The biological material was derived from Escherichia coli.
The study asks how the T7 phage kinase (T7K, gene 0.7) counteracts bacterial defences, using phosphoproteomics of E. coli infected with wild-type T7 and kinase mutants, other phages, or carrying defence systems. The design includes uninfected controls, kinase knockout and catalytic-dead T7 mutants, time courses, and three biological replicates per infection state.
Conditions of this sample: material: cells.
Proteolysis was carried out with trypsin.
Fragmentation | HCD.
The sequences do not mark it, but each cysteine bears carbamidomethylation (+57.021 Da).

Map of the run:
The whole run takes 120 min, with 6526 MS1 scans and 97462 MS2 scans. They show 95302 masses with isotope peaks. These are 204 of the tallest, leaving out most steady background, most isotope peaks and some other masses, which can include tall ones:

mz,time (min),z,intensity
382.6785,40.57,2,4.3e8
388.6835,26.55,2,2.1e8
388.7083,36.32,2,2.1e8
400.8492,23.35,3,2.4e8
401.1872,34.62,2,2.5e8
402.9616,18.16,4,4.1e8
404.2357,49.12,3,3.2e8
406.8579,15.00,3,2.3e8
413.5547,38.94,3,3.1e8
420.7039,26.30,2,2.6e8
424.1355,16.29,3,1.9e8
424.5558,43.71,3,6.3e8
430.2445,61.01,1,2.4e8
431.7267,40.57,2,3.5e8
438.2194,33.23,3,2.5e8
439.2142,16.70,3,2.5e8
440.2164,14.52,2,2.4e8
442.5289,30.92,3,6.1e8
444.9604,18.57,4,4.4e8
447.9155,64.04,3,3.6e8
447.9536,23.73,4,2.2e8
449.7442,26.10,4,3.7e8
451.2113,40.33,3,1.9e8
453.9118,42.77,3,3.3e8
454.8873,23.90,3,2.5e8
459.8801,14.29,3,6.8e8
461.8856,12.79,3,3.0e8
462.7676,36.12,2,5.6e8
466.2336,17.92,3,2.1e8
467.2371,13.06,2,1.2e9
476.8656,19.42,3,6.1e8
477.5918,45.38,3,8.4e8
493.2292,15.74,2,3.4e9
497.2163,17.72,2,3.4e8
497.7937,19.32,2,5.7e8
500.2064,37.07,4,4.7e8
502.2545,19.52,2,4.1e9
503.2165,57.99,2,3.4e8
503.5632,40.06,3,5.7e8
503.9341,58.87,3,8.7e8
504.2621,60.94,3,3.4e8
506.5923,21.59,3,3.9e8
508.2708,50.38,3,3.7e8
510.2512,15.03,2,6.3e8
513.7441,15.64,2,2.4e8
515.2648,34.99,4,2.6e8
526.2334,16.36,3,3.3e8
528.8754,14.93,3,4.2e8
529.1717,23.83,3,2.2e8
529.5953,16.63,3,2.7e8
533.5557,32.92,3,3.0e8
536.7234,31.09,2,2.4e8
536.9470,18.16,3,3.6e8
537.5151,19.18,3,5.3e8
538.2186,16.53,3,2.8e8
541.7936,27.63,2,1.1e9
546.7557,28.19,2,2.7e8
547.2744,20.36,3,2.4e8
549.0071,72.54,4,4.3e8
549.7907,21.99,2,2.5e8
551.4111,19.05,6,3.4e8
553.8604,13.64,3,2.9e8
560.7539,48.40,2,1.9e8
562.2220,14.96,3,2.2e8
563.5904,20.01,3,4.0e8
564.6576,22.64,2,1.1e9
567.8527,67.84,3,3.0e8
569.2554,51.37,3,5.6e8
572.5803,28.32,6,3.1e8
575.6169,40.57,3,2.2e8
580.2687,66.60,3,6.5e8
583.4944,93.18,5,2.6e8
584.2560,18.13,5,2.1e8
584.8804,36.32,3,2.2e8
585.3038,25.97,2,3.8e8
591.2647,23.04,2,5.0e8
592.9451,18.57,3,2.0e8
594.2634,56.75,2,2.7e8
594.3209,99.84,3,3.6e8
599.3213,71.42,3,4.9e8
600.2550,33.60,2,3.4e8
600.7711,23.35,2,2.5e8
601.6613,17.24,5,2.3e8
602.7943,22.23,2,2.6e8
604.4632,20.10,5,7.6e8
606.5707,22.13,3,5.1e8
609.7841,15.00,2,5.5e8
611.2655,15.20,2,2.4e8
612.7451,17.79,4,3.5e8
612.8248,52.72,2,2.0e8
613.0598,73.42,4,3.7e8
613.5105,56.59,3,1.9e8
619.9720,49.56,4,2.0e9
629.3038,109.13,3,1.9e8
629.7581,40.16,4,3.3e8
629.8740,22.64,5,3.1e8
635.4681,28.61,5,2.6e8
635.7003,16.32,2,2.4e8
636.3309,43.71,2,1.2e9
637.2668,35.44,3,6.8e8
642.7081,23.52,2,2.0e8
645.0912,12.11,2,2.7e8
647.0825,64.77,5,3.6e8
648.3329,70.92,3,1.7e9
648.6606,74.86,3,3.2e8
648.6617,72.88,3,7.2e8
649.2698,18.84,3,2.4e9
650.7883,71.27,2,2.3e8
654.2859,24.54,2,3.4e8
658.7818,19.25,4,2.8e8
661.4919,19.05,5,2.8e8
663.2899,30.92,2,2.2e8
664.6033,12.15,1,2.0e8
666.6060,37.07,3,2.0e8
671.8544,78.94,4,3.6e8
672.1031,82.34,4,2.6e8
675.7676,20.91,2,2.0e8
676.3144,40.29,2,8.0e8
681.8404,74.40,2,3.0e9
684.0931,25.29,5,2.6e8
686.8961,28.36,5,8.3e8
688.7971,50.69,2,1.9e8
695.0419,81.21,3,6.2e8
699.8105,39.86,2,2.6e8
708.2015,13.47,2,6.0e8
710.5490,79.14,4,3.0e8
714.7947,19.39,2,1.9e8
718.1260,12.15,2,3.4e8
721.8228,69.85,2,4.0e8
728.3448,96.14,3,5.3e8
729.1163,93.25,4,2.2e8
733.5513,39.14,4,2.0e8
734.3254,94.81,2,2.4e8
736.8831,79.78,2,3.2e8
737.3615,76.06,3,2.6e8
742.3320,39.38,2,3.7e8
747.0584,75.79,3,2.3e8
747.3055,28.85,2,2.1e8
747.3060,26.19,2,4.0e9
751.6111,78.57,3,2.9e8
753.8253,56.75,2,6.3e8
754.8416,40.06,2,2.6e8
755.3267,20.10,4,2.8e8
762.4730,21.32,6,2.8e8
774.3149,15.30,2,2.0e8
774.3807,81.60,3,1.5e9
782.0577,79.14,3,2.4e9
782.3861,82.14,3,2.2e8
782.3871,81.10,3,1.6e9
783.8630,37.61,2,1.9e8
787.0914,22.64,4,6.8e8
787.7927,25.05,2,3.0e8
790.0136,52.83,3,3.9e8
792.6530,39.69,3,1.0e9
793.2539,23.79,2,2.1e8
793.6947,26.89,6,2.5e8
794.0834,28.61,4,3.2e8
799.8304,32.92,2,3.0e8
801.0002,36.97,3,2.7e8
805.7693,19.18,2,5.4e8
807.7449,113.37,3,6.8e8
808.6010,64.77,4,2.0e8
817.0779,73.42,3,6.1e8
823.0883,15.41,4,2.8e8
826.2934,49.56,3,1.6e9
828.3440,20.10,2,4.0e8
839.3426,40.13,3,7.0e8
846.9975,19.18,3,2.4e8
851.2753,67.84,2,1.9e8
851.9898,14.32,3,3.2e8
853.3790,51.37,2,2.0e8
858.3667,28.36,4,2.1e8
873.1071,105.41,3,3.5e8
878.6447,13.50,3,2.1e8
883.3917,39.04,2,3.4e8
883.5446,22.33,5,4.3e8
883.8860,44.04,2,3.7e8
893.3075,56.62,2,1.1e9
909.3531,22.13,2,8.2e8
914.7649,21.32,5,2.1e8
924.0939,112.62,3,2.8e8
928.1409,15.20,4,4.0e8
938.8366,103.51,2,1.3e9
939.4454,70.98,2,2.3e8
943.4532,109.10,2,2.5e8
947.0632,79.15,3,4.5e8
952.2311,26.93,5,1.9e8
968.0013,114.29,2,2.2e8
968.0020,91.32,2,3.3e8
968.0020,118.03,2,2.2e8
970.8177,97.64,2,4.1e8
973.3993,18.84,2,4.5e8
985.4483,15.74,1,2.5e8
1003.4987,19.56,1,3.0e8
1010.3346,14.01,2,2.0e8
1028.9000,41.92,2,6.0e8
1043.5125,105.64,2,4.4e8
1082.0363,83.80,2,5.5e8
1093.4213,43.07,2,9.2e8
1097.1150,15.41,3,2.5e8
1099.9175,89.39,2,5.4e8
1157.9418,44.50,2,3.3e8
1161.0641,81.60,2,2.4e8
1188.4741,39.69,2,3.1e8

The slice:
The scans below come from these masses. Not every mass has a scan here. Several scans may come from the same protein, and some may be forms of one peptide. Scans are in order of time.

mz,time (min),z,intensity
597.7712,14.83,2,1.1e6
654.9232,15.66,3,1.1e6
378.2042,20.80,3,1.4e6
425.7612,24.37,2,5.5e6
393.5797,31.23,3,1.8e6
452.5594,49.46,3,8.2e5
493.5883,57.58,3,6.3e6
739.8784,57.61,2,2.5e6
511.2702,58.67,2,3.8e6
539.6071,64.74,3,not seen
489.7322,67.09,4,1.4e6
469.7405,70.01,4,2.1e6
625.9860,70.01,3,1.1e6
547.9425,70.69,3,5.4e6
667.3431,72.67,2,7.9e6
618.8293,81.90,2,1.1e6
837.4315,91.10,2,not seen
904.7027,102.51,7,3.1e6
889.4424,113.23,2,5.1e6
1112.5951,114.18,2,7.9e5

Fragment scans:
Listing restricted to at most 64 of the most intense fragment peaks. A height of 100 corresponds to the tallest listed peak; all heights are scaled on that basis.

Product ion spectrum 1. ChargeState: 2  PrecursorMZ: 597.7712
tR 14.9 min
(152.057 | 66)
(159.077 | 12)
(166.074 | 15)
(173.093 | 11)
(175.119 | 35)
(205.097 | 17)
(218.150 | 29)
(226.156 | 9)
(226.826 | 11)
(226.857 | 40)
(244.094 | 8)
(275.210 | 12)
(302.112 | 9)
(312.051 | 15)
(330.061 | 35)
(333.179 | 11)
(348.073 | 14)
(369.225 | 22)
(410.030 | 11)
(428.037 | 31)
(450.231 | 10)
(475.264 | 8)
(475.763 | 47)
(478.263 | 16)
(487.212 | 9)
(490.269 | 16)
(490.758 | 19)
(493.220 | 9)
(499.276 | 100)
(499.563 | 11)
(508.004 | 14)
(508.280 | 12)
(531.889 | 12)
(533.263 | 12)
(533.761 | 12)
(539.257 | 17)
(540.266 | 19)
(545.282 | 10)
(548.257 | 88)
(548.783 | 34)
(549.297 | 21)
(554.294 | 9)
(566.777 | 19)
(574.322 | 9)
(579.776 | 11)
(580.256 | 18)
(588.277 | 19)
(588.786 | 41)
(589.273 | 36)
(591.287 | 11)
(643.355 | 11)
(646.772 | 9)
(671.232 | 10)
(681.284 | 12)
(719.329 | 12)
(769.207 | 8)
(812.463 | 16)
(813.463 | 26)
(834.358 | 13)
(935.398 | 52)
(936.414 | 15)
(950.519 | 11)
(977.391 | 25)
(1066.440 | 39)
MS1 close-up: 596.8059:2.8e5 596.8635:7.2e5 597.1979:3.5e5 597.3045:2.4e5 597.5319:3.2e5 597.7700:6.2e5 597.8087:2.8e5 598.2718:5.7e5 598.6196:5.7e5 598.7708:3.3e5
Suggested sequence: KMTDEAGEDAK
How sure: 85%
Source protein: Inorganic pyrophosphatase (ppa, P0A7B0)
Fragment ions:
m/z 218.150: y2
m/z 333.179: y3
m/z 719.329: y7
m/z 834.358: y8
m/z 935.398: y9
m/z 1066.440: y10
m/z 977.391: b9

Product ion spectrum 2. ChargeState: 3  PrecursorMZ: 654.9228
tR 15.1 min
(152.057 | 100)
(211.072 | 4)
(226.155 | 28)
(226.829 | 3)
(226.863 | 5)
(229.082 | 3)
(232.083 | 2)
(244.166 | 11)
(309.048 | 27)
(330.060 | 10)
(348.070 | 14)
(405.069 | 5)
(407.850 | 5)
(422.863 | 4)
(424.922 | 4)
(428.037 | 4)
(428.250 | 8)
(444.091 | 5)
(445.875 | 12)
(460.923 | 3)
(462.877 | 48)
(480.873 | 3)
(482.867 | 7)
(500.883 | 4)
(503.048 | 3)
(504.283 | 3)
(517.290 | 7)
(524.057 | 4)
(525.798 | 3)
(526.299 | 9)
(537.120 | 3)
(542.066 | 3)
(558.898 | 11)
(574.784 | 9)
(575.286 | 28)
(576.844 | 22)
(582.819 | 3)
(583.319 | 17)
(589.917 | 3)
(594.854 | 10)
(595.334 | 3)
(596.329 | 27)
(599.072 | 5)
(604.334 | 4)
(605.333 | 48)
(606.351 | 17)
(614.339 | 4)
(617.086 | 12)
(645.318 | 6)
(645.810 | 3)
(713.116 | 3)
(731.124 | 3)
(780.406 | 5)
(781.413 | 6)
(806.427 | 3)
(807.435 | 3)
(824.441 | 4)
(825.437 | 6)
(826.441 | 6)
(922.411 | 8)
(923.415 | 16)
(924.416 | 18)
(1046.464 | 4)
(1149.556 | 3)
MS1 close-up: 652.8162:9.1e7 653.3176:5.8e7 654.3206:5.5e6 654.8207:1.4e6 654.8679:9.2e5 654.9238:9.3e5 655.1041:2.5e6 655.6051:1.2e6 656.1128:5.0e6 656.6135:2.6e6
Suggested sequence: unidentified

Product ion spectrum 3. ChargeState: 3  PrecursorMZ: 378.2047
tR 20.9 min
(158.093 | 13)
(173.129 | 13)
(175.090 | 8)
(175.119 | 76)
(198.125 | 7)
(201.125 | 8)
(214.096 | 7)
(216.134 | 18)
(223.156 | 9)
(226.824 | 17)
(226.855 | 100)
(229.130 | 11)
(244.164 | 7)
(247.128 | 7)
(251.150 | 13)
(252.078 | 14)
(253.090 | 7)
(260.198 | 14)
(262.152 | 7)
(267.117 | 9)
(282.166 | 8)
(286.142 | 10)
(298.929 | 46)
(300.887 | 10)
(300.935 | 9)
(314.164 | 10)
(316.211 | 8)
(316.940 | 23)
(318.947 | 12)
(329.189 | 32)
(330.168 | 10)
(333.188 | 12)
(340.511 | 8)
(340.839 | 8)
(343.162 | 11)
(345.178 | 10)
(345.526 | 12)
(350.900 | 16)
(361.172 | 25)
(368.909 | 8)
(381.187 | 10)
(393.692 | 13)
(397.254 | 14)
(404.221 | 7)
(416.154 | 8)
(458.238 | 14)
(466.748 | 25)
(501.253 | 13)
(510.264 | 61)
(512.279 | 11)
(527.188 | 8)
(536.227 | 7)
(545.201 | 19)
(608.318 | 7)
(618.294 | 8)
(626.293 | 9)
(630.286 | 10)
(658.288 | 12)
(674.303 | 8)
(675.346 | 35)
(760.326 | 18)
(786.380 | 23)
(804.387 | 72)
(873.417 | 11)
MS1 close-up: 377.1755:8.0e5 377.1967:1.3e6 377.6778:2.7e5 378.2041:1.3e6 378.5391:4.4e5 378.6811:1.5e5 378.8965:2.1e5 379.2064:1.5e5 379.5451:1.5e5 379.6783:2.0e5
Suggested sequence: LSKEYDHIK
How sure: 99%
Source protein: Inorganic pyrophosphatase (ppa, P0A7B0)
Fragment ions:
m/z 260.198: y2
m/z 397.254: y3
m/z 512.279: y4
m/z 675.346: y5
m/z 804.387: y6
m/z 466.748: y7++
m/z 510.264: y8++
m/z 340.511: y8+++
m/z 201.125: b2
m/z 873.417: b7
m/z 786.380: y6-H2O
m/z 393.692: y6-H2O++
m/z 458.238: y7-NH3++
m/z 501.253: y8-H2O++
m/z 173.129: a2
m/z 345.178: internal SKE
m/z 545.201: internal EYDH

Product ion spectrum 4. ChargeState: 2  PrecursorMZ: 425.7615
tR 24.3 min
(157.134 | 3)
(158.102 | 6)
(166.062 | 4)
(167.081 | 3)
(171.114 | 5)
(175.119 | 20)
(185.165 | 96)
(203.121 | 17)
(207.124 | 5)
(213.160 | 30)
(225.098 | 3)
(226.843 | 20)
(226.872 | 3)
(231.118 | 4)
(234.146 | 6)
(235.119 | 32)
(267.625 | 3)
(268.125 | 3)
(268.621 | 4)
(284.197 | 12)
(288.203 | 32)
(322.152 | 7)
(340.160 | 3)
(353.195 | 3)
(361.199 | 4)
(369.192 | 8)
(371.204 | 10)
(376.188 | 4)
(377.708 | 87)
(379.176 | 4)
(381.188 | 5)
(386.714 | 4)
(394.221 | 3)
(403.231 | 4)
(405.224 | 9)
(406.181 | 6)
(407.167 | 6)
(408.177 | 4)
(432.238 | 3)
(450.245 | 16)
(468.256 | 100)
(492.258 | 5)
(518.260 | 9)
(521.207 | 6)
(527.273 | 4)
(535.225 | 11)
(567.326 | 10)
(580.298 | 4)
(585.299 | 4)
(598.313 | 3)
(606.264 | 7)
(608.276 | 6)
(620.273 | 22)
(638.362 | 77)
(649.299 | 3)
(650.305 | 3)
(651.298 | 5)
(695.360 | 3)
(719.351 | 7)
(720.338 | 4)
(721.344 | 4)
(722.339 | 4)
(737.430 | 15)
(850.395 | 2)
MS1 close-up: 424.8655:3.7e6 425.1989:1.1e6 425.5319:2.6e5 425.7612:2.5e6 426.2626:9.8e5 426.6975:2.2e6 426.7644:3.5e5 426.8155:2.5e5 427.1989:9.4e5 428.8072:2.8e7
Suggested sequence: LVAVPHSK
How sure: 99%
Source protein: Inorganic pyrophosphatase (ppa, P0A7B0)
Fragment ions:
m/z 234.146: y2
m/z 371.204: y3
m/z 468.256: y4
m/z 567.326: y5
m/z 638.362: y6
m/z 737.430: y7
m/z 213.160: b2
m/z 284.197: b3
m/z 353.195: y3-H2O
m/z 450.245: y4-H2O
m/z 185.165: a2
m/z 171.114: internal VA
m/z 207.124: internal PH-CO
m/z 225.098: internal HS
m/z 235.119: internal PH
m/z 322.152: internal PHS
m/z 405.224: internal AVPH
Likely interfering peptide: QGTHQAMDDIR (3+, m/z 424.53): y1 175.119, y2 288.203, y3 403.231, y4 518.260, y5 649.299, y6 720.338

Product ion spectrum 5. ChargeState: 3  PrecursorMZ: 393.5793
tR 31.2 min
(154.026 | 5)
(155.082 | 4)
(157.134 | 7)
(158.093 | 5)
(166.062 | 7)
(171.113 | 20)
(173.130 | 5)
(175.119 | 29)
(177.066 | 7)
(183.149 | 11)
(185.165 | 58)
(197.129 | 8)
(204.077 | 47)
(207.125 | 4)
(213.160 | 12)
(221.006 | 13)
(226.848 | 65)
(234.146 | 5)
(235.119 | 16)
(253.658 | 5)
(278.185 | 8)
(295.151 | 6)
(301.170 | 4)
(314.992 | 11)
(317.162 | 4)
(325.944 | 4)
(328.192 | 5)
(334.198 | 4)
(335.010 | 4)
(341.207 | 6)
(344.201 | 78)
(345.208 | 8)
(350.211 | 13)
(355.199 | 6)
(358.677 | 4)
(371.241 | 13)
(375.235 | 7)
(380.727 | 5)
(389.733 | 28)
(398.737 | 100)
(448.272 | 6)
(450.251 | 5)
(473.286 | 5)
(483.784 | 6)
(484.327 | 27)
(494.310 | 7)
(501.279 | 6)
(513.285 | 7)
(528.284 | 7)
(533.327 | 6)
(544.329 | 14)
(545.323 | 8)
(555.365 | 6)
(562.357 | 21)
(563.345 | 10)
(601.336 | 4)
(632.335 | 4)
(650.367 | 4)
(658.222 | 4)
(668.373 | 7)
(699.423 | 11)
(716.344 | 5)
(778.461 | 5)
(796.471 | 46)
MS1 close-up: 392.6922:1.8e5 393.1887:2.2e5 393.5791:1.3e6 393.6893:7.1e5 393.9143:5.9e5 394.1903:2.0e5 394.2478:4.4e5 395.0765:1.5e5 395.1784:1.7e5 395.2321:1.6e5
Against scan 4, this peptide measures about 328.21 Da heavier. Recurring here: that scan's b2 and y2. Moved by the same mass: that scan's y3 to 699.423 (y6 here), y4 to 796.471 (y7 here).
Suggested sequence: LVAVPHSKLSK
How sure: 99%
Source protein: Inorganic pyrophosphatase (ppa, P0A7B0)
Fragment ions:
m/z 234.146: y2
m/z 562.357: y5
m/z 699.423: y6
m/z 350.211: y6++
m/z 796.471: y7
m/z 398.737: y7++
m/z 448.272: y8++
m/z 483.784: y9++
m/z 533.327: y10++
m/z 213.160: b2
m/z 545.323: y5-NH3
m/z 341.207: y6-H2O++
m/z 778.461: y7-H2O
m/z 389.733: y7-H2O++
m/z 185.165: a2
m/z 650.367: internal PHSKLS

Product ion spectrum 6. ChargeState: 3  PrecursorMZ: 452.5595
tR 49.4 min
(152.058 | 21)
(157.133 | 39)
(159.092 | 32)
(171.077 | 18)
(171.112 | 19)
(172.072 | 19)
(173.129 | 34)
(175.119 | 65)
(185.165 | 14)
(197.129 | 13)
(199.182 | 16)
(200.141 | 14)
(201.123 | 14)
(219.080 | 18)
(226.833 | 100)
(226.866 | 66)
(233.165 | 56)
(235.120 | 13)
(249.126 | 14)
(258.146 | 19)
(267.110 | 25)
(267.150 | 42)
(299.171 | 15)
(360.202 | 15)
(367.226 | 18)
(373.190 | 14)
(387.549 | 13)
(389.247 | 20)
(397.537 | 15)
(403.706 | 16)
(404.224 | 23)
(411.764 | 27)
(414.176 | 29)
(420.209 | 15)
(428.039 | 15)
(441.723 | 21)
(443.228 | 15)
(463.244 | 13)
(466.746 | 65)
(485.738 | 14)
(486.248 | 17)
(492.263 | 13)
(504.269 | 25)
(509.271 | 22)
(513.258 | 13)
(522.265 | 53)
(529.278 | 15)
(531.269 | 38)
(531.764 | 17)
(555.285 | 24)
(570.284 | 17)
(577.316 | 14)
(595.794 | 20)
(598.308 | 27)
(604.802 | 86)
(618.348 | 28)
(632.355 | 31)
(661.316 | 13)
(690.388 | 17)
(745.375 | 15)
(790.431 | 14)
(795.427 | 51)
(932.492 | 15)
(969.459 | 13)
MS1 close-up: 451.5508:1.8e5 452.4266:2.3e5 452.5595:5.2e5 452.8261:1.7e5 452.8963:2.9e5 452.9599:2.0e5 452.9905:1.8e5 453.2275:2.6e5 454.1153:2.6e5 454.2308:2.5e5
Suggested sequence: FFEHYKDLEK
How sure: 99%
Source protein: Inorganic pyrophosphatase (ppa, P0A7B0)
Fragment ions:
m/z 389.247: y3
m/z 504.269: y4
m/z 632.355: y5
m/z 795.427: y6
m/z 932.492: y7
m/z 466.746: y7++
m/z 531.269: y8++
m/z 604.802: y9++
m/z 258.146: y2-H2O
m/z 522.265: y8-H2O++
m/z 595.794: y9-H2O++
m/z 531.764: b8-H2O++
m/z 267.150: a2
m/z 414.176: internal FEH

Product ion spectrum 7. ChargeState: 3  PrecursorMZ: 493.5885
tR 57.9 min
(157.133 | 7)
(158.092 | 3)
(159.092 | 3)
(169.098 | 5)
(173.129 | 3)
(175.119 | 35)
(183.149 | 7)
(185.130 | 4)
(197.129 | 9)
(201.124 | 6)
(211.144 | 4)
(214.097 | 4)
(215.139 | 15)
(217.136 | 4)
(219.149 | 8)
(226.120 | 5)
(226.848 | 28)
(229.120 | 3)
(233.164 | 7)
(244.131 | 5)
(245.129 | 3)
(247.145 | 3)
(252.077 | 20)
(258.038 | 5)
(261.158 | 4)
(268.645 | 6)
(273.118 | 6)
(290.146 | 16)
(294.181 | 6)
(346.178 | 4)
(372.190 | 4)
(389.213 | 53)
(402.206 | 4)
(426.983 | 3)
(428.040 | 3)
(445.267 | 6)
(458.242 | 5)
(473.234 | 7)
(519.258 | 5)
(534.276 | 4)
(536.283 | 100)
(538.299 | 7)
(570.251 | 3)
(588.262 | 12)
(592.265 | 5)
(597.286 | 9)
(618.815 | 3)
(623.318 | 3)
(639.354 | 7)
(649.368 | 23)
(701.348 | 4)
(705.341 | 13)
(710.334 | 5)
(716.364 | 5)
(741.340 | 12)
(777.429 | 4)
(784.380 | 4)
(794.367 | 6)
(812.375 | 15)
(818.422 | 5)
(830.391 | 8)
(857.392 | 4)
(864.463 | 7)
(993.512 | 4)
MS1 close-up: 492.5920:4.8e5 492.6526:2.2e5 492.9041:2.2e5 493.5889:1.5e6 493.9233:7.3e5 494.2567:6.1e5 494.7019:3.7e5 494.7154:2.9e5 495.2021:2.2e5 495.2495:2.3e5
Suggested sequence: EIDKESGALFVDR
How sure: 99%
Source protein: Inorganic pyrophosphatase (ppa, P0A7B0)
Fragment ions:
m/z 175.119: y1
m/z 290.146: y2
m/z 389.213: y3
m/z 536.283: y4
m/z 268.645: y4++
m/z 649.368: y5
m/z 777.429: y7
m/z 864.463: y8
m/z 993.512: y9
m/z 618.815: y11++
m/z 830.391: b8
m/z 158.092: y1-NH3
m/z 273.118: y2-NH3
m/z 372.190: y3-NH3
m/z 519.258: y4-NH3
m/z 597.286: b5-H2O
m/z 741.340: b7-H2O
m/z 812.375: b8-H2O
m/z 215.139: a2
m/z 157.133: internal AL-CO
m/z 185.130: internal AL
m/z 201.124: internal ID-CO
m/z 219.149: internal FV-CO
m/z 229.120: internal ID
m/z 233.164: internal LF-CO
m/z 244.131: internal DK
m/z 247.145: internal FV
m/z 261.158: internal LF

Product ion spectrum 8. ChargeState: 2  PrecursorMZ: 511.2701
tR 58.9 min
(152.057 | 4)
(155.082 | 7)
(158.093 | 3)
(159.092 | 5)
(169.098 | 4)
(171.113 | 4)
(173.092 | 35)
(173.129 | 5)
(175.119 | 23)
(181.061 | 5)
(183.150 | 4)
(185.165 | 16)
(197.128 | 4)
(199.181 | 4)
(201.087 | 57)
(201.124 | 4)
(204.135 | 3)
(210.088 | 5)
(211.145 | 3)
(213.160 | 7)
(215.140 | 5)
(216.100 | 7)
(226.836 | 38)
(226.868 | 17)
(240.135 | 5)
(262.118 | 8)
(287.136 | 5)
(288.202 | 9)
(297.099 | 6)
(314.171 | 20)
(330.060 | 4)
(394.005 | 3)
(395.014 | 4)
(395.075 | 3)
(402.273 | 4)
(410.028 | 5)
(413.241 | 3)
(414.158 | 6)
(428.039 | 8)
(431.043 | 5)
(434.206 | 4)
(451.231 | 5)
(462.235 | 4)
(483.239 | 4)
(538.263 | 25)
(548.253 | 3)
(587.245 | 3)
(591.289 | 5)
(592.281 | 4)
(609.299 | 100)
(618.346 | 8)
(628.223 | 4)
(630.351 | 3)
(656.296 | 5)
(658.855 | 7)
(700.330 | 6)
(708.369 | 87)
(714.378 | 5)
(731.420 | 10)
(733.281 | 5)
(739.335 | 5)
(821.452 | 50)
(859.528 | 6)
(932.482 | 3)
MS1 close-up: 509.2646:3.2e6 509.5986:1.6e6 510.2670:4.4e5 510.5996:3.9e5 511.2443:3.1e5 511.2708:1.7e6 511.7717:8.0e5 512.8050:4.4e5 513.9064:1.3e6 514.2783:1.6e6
Suggested sequence: AEIVASFER
How sure: 99%
Source protein: Inorganic pyrophosphatase (ppa, P0A7B0)
Fragment ions:
m/z 175.119: y1
m/z 451.231: y3
m/z 538.263: y4
m/z 609.299: y5
m/z 708.369: y6
m/z 821.452: y7
m/z 201.087: b2
m/z 314.171: b3
m/z 413.241: b4
m/z 158.093: y1-NH3
m/z 287.136: y2-NH3
m/z 434.206: y3-NH3
m/z 591.289: y5-H2O
m/z 932.482: y8-H2O
m/z 173.092: a2
m/z 171.113: internal VA
m/z 185.165: internal IV-CO
m/z 213.160: internal IV

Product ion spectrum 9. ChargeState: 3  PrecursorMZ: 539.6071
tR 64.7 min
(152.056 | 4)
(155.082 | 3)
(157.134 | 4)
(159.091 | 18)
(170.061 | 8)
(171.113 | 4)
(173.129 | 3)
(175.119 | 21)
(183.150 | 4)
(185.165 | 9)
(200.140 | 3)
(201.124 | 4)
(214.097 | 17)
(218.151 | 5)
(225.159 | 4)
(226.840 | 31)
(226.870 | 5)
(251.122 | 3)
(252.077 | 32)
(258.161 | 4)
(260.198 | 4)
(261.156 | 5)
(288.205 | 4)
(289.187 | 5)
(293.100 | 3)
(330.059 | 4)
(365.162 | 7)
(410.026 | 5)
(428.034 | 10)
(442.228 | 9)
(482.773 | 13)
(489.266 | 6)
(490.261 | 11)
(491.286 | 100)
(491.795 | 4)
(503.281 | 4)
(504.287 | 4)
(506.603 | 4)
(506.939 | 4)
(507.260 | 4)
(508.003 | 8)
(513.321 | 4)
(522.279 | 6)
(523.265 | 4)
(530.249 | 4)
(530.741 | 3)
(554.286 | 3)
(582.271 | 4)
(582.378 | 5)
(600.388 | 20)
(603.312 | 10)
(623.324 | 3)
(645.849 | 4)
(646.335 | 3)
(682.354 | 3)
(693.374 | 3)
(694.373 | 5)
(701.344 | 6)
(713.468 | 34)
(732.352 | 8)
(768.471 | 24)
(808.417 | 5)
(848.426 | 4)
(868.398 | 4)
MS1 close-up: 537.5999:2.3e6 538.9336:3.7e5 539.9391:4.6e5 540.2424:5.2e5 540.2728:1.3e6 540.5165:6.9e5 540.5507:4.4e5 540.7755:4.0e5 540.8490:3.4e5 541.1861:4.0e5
Suggested sequence: WVKVEGWENAEAAK
How sure: 90%
Source protein: Inorganic pyrophosphatase (ppa, P0A7B0)
Fragment ions:
m/z 218.151: y2
m/z 289.187: y3
m/z 489.266: y5
m/z 603.312: y6
m/z 732.352: y7
m/z 513.321: b4
m/z 200.140: y2-H2O
m/z 201.124: y2-NH3
m/z 682.354: b6-NH3
m/z 258.161: a2
m/z 159.091: Imm-W

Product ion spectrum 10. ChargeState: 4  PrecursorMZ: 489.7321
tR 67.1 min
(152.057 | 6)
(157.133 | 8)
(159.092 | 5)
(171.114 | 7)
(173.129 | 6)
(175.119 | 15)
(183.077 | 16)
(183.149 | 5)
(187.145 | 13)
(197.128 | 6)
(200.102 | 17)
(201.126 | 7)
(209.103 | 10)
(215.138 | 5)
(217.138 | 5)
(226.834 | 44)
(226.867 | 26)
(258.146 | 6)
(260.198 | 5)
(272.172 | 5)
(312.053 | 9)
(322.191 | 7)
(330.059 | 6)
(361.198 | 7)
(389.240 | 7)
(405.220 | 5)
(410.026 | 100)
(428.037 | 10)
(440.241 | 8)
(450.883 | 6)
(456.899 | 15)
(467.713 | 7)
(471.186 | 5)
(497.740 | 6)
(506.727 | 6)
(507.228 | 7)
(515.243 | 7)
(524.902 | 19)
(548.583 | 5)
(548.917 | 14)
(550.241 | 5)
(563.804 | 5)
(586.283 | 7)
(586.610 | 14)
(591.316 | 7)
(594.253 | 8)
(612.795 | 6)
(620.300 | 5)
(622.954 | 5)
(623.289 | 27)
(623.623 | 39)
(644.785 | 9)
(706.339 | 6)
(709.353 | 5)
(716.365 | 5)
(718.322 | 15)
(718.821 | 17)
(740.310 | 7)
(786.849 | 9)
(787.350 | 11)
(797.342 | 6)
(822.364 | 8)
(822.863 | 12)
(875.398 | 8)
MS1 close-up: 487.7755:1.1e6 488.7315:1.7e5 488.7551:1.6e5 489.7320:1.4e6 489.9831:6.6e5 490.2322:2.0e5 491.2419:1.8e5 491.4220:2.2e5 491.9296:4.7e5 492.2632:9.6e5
Suggested sequence: AQIAHFFEHY(ph)KDLEK
How sure: 95%
Source protein: Inorganic pyrophosphatase (ppa, P0A7B0)
Fragment ions:
m/z 389.240: y3
m/z 875.398: y6
m/z 506.727: y7++
m/z 644.785: y9++
m/z 718.322: y10++
m/z 786.849: y11++
m/z 524.902: y11+++
m/z 822.364: y12++
m/z 548.583: y12+++
m/z 586.283: y13+++
m/z 200.102: b2
m/z 258.146: y2-H2O
m/z 183.077: b2-NH3
m/z 507.228: y7++ M+1
m/z 718.821: y10++ M+1
m/z 787.350: y11++ M+1
m/z 822.863: y12++ M+1

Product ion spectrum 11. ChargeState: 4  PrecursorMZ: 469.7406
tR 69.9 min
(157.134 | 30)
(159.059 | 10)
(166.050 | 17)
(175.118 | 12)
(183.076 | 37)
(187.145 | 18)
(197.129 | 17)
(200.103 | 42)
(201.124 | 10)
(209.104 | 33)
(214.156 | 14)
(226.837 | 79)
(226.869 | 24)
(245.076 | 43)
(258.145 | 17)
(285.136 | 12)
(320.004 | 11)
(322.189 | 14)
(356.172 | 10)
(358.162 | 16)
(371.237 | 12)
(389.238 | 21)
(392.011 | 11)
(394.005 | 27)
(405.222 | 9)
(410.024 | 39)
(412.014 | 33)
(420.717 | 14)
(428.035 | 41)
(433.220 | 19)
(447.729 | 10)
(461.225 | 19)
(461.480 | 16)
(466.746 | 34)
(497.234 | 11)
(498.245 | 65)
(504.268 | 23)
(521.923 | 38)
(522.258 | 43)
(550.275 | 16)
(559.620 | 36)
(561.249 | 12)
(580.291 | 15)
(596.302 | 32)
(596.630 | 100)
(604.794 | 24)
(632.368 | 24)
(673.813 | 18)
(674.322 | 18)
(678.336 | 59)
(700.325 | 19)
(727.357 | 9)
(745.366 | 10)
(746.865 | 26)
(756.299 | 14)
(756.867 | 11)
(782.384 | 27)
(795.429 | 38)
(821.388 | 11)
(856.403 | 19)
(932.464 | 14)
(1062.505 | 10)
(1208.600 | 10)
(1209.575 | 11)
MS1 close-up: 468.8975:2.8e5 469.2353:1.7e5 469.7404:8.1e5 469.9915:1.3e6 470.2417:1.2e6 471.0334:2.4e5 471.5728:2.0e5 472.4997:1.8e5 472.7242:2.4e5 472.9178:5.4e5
Relative to scan 10, the neutral mass is about 79.97 Da lighter. The peaks in common include scan 10's b2 and y3. Moved by the same mass, divided by the ion's charge: that scan's y6 to 795.429, y7++ to 466.746, y9++ to 604.794, y10++ to 678.336, y11++ to 746.865.
Suggested sequence: AQIAHFFEHYKDLEK
How sure: 99%
Source protein: Inorganic pyrophosphatase (ppa, P0A7B0)
Fragment ions:
m/z 389.238: y3
m/z 504.268: y4
m/z 632.368: y5
m/z 795.429: y6
m/z 466.746: y7++
m/z 1208.600: y9
m/z 604.794: y9++
m/z 678.336: y10++
m/z 746.865: y11++
m/z 498.245: y11+++
m/z 782.384: y12++
m/z 521.923: y12+++
m/z 559.620: y13+++
m/z 200.103: b2
m/z 258.145: y2-H2O
m/z 522.258: y8-H2O++
m/z 183.076: b2-NH3
m/z 322.189: internal IAH
m/z 356.172: internal AHF
m/z 358.162: internal DLE
m/z 561.249: internal HFFE

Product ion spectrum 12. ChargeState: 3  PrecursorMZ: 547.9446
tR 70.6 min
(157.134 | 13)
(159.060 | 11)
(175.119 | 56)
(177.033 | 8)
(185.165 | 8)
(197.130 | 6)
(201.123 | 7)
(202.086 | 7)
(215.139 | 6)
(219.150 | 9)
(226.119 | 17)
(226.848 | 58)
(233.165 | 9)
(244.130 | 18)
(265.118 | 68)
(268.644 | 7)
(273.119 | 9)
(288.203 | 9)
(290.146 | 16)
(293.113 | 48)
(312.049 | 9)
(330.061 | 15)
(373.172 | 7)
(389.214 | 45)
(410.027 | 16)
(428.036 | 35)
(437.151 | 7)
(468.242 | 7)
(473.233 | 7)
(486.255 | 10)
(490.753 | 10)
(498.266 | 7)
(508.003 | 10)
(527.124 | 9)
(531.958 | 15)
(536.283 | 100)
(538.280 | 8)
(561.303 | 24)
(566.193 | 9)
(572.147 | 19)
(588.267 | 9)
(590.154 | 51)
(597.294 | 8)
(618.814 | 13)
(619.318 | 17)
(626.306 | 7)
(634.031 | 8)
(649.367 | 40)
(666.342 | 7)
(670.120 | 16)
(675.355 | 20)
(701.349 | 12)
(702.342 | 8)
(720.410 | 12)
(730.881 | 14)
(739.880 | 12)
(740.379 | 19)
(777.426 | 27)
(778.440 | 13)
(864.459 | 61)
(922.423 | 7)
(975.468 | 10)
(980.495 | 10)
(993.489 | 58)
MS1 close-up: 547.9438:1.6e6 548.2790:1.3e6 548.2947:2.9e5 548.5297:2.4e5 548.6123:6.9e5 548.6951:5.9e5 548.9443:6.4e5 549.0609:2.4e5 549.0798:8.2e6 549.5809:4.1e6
Relative to scan 7, the neutral mass is about 163.07 Da heavier. Recurring here: scan 7's y2, y3, y4, y4++, y5, y7, y8 and y11++.
Suggested sequence: YEIDKESGALFVDR
How sure: 99%
Source protein: Inorganic pyrophosphatase (ppa, P0A7B0)
Fragment ions:
m/z 175.119: y1
m/z 290.146: y2
m/z 389.214: y3
m/z 536.283: y4
m/z 268.644: y4++
m/z 649.367: y5
m/z 720.410: y6
m/z 777.426: y7
m/z 864.459: y8
m/z 993.489: y9
m/z 561.303: y10++
m/z 618.814: y11++
m/z 675.355: y12++
m/z 739.880: y13++
m/z 293.113: b2
m/z 922.423: b8
m/z 273.119: y2-NH3
m/z 730.881: y13-H2O++
m/z 265.118: a2
m/z 244.130: internal DK
m/z 373.172: internal DKE
m/z 486.255: internal EIDK
m/z 619.318: y11++ M+1
m/z 740.379: y13++ M+1

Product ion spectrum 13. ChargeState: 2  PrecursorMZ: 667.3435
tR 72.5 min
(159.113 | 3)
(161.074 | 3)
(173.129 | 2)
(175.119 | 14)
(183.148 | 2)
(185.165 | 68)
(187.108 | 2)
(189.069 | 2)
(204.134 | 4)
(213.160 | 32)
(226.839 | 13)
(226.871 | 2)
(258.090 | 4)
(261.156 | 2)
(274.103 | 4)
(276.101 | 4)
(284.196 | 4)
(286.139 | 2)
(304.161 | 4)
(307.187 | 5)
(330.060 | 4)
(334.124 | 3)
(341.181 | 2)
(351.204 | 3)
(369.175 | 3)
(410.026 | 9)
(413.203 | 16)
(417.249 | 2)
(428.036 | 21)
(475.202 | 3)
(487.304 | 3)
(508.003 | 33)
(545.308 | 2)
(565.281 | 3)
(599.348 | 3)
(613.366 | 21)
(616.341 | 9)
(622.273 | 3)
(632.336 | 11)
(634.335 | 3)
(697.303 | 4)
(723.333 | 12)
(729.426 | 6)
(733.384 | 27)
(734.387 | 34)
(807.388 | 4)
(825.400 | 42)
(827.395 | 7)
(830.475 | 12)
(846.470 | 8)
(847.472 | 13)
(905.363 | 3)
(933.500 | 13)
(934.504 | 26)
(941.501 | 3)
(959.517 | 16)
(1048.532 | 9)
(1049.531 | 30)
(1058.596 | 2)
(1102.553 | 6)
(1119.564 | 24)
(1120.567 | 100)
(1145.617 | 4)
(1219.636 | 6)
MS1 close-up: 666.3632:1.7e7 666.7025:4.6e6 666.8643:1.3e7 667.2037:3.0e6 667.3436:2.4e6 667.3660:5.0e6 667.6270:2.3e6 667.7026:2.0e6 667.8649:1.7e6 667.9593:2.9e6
Suggested sequence: GMSVETIEAIQR
How sure: 90%
Fragment ions:
m/z 175.119: y1
m/z 487.304: y4
m/z 616.341: y5
m/z 729.426: y6
m/z 830.475: y7
m/z 959.517: y8
m/z 1145.617: y10
m/z 189.069: b2
m/z 276.101: b3
m/z 941.501: y8-H2O
m/z 258.090: b3-H2O
m/z 161.074: a2
Likely interfering peptide: LVADSITSQLER (2+, m/z 666.36): b2 213.160, b3 284.196, y2 304.161, y3 417.249, y4 545.308, y5 632.336, y6 733.384, y7 846.470, y8 933.500, y9 1048.532, y10 1119.564

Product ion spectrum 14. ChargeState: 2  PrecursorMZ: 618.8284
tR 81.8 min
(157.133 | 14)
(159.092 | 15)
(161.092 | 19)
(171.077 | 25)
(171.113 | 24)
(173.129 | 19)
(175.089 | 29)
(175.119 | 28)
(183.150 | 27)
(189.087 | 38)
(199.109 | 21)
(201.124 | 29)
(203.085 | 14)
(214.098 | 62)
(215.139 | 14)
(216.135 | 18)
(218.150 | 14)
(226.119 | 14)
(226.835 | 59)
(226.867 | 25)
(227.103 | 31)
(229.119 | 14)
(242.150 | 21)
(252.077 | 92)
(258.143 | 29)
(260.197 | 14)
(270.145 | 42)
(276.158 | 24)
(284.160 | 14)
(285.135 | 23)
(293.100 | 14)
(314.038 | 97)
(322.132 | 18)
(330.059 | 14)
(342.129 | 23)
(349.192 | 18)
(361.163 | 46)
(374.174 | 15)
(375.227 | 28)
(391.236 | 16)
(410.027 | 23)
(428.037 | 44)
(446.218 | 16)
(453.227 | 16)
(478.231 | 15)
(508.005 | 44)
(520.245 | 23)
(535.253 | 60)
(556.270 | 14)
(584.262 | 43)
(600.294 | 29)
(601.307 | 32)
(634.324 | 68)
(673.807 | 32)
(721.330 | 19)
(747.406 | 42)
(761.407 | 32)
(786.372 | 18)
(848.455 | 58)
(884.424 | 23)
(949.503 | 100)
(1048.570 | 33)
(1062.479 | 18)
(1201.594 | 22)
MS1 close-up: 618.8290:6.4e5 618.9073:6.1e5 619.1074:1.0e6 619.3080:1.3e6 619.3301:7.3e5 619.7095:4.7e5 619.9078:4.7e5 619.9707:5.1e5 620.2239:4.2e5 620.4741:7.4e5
Suggested sequence: STVTTLVGEMAK
How sure: 99%
Source protein: UDP-N-acetylmuramoylalanine--D-glutamate ligase (murD, P14900)
Fragment ions:
m/z 218.150: y2
m/z 349.192: y3
m/z 478.231: y4
m/z 535.253: y5
m/z 634.324: y6
m/z 747.406: y7
m/z 848.455: y8
m/z 949.503: y9
m/z 1048.570: y10
m/z 189.087: b2
m/z 201.124: y2-NH3
m/z 171.077: b2-H2O
m/z 270.145: b3-H2O
m/z 161.092: a2

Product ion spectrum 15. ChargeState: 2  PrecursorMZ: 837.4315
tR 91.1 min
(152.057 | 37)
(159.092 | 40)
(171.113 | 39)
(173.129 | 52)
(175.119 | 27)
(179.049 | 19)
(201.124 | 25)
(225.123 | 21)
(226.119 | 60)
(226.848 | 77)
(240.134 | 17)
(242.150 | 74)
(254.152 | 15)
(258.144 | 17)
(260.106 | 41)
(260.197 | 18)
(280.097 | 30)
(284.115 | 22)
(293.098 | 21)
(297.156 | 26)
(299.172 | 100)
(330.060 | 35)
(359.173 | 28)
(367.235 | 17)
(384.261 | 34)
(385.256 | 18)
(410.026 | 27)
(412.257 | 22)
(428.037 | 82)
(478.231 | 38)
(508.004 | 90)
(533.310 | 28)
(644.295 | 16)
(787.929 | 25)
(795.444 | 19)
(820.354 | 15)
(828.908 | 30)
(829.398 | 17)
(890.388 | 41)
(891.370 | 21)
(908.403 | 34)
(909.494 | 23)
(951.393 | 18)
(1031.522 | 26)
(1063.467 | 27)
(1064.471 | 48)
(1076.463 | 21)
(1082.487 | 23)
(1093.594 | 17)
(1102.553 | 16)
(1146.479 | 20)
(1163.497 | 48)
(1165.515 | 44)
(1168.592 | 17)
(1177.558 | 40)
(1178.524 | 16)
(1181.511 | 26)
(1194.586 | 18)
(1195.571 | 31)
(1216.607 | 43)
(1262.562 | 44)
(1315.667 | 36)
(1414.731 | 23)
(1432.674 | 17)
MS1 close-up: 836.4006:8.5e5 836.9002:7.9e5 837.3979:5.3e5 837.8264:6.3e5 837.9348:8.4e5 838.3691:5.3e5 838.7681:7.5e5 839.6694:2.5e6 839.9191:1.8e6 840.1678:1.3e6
Suggested sequence: VCVVNADDALTMPIR
How sure: 90%
Source protein: UDP-N-acetylmuramoylalanine--D-glutamate ligase (murD, P14900)
Fragment ions:
m/z 175.119: y1
m/z 385.256: y3
m/z 1031.522: y9
m/z 1102.553: y10
m/z 1216.607: y11
m/z 1315.667: y12
m/z 1414.731: y13
m/z 260.106: b2
m/z 359.173: b3
m/z 828.908: precursor-NH3++

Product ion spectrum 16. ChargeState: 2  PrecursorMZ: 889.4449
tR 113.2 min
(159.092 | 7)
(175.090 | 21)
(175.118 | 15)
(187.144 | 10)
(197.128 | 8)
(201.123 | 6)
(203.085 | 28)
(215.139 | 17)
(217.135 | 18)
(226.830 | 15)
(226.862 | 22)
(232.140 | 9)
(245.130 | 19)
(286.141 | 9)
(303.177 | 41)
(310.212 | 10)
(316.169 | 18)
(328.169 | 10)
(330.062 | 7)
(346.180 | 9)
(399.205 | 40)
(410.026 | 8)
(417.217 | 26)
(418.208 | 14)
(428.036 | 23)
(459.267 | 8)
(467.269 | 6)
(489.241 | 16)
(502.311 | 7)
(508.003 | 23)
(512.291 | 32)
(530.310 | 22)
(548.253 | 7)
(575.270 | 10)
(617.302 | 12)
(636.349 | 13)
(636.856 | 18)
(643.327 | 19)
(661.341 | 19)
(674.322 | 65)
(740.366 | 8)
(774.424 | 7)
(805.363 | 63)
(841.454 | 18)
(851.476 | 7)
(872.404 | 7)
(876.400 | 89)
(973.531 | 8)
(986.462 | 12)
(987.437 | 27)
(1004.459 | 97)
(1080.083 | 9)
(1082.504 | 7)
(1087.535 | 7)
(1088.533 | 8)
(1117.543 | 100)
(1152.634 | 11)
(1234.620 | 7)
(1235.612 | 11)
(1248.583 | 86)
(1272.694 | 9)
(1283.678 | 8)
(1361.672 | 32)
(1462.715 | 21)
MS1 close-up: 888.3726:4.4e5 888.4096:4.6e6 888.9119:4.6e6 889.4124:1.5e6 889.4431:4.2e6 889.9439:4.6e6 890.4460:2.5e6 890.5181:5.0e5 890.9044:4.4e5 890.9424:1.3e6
Suggested sequence: AMLTLMLQAMGQADAGR
How sure: 99%
Source protein: Uncharacterized protein YecF (yecF, P0AD07)
Fragment ions:
m/z 175.118: y1
m/z 232.140: y2
m/z 303.177: y3
m/z 418.208: y4
m/z 489.241: y5
m/z 617.302: y6
m/z 674.322: y7
m/z 805.363: y8
m/z 876.400: y9
m/z 1004.459: y10
m/z 1117.543: y11
m/z 1248.583: y12
m/z 1361.672: y13
m/z 1462.715: y14
m/z 203.085: b2
m/z 316.169: b3
m/z 417.217: b4
m/z 661.341: b6
m/z 774.424: b7
m/z 973.531: b9
m/z 987.437: y10-NH3
m/z 399.205: b4-H2O
m/z 512.291: b5-H2O
m/z 643.327: b6-H2O
m/z 1087.535: b10-NH3
m/z 175.090: a2
m/z 187.144: internal LT-CO
m/z 197.128: internal LT-H2O
m/z 215.139: internal LT
m/z 217.135: internal ML-CO
m/z 245.130: internal ML
m/z 328.169: internal MLT-H2O
m/z 346.180: internal MLT
m/z 459.267: internal MLTL
m/z 1088.533: b10-NH3 M+1

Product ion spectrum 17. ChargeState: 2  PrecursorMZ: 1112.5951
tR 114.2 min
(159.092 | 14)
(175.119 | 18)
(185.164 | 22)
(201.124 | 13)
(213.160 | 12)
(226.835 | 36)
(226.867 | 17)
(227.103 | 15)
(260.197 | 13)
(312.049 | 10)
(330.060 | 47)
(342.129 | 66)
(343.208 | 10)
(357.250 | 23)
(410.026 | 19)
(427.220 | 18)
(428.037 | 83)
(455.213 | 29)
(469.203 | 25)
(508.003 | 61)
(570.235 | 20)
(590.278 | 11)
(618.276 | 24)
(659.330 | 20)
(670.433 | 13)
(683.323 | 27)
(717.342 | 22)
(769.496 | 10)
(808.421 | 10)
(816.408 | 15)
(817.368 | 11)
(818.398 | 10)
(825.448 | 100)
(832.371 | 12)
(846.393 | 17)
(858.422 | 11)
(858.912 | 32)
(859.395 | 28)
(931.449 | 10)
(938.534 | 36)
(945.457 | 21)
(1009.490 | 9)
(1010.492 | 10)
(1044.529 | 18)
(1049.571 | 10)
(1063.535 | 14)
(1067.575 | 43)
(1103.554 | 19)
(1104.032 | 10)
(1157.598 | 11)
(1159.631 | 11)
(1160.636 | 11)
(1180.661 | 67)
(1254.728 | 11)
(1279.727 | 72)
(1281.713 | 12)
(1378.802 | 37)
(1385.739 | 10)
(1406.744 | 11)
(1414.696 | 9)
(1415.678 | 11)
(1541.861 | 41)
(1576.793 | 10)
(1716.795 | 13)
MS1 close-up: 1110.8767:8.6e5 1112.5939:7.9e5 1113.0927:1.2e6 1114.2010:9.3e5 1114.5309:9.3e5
Suggested sequence: DLPEDIYVVIEIPANADPIK
How sure: 99%
Source protein: Inorganic pyrophosphatase (ppa, P0A7B0)
Fragment ions:
m/z 260.197: y2
m/z 357.250: y3
m/z 825.448: y8
m/z 938.534: y9
m/z 1067.575: y10
m/z 1180.661: y11
m/z 1279.727: y12
m/z 1378.802: y13
m/z 1541.861: y14
m/z 455.213: b4
m/z 570.235: b5
m/z 683.323: b6
m/z 846.393: b7
m/z 945.457: b8
m/z 1044.529: b9
m/z 1157.598: b10
m/z 808.421: y8-NH3
m/z 1049.571: y10-H2O
m/z 201.124: a2
m/z 427.220: a4
m/z 818.398: a7
m/z 185.164: internal VI-CO
m/z 213.160: internal VI
m/z 227.103: internal PE
m/z 342.129: internal PED
m/z 469.203: internal PANAD
m/z 618.276: internal PEDIY
m/z 717.342: internal PEDIYV

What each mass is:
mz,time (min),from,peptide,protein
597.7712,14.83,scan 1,KMTDEAGEDAK,ppa
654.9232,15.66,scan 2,unlabelled,-
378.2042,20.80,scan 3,LSKEYDHIK,ppa
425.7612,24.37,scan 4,LVAVPHSK,ppa
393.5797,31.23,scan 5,LVAVPHSKLSK,ppa
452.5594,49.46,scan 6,FFEHYKDLEK,ppa
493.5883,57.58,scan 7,EIDKESGALFVDR,ppa
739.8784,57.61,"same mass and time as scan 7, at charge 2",EIDKESGALFVDR,ppa
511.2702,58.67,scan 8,AEIVASFER,ppa
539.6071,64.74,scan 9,WVKVEGWENAEAAK,ppa
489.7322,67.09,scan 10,AQIAHFFEHY(ph)KDLEK,ppa
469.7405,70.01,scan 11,AQIAHFFEHYKDLEK,ppa
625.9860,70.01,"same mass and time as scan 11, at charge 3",AQIAHFFEHYKDLEK,ppa
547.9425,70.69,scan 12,YEIDKESGALFVDR,ppa
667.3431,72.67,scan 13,GMSVETIEAIQR,-
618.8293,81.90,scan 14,STVTTLVGEMAK,murD
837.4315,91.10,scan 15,VCVVNADDALTMPIR,murD
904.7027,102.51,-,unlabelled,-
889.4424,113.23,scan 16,AMLTLMLQAMGQADAGR,yecF
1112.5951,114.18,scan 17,DLPEDIYVVIEIPANADPIK,ppa

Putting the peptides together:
- Scans 1, 3, 4, 5, 6, 7, 8, 9, 10, 11, 12 and 17: 11 peptides of Inorganic pyrophosphatase (ppa, P0A7B0). These scans cover residues 11-44, 95-122, 133-147 and 150-172 of its 176 residues.
- Scans 14 and 15: 2 peptides of UDP-N-acetylmuramoylalanine--D-glutamate ligase (murD, P14900). These scans cover residues 117-128 and 208-222 of its 438 residues.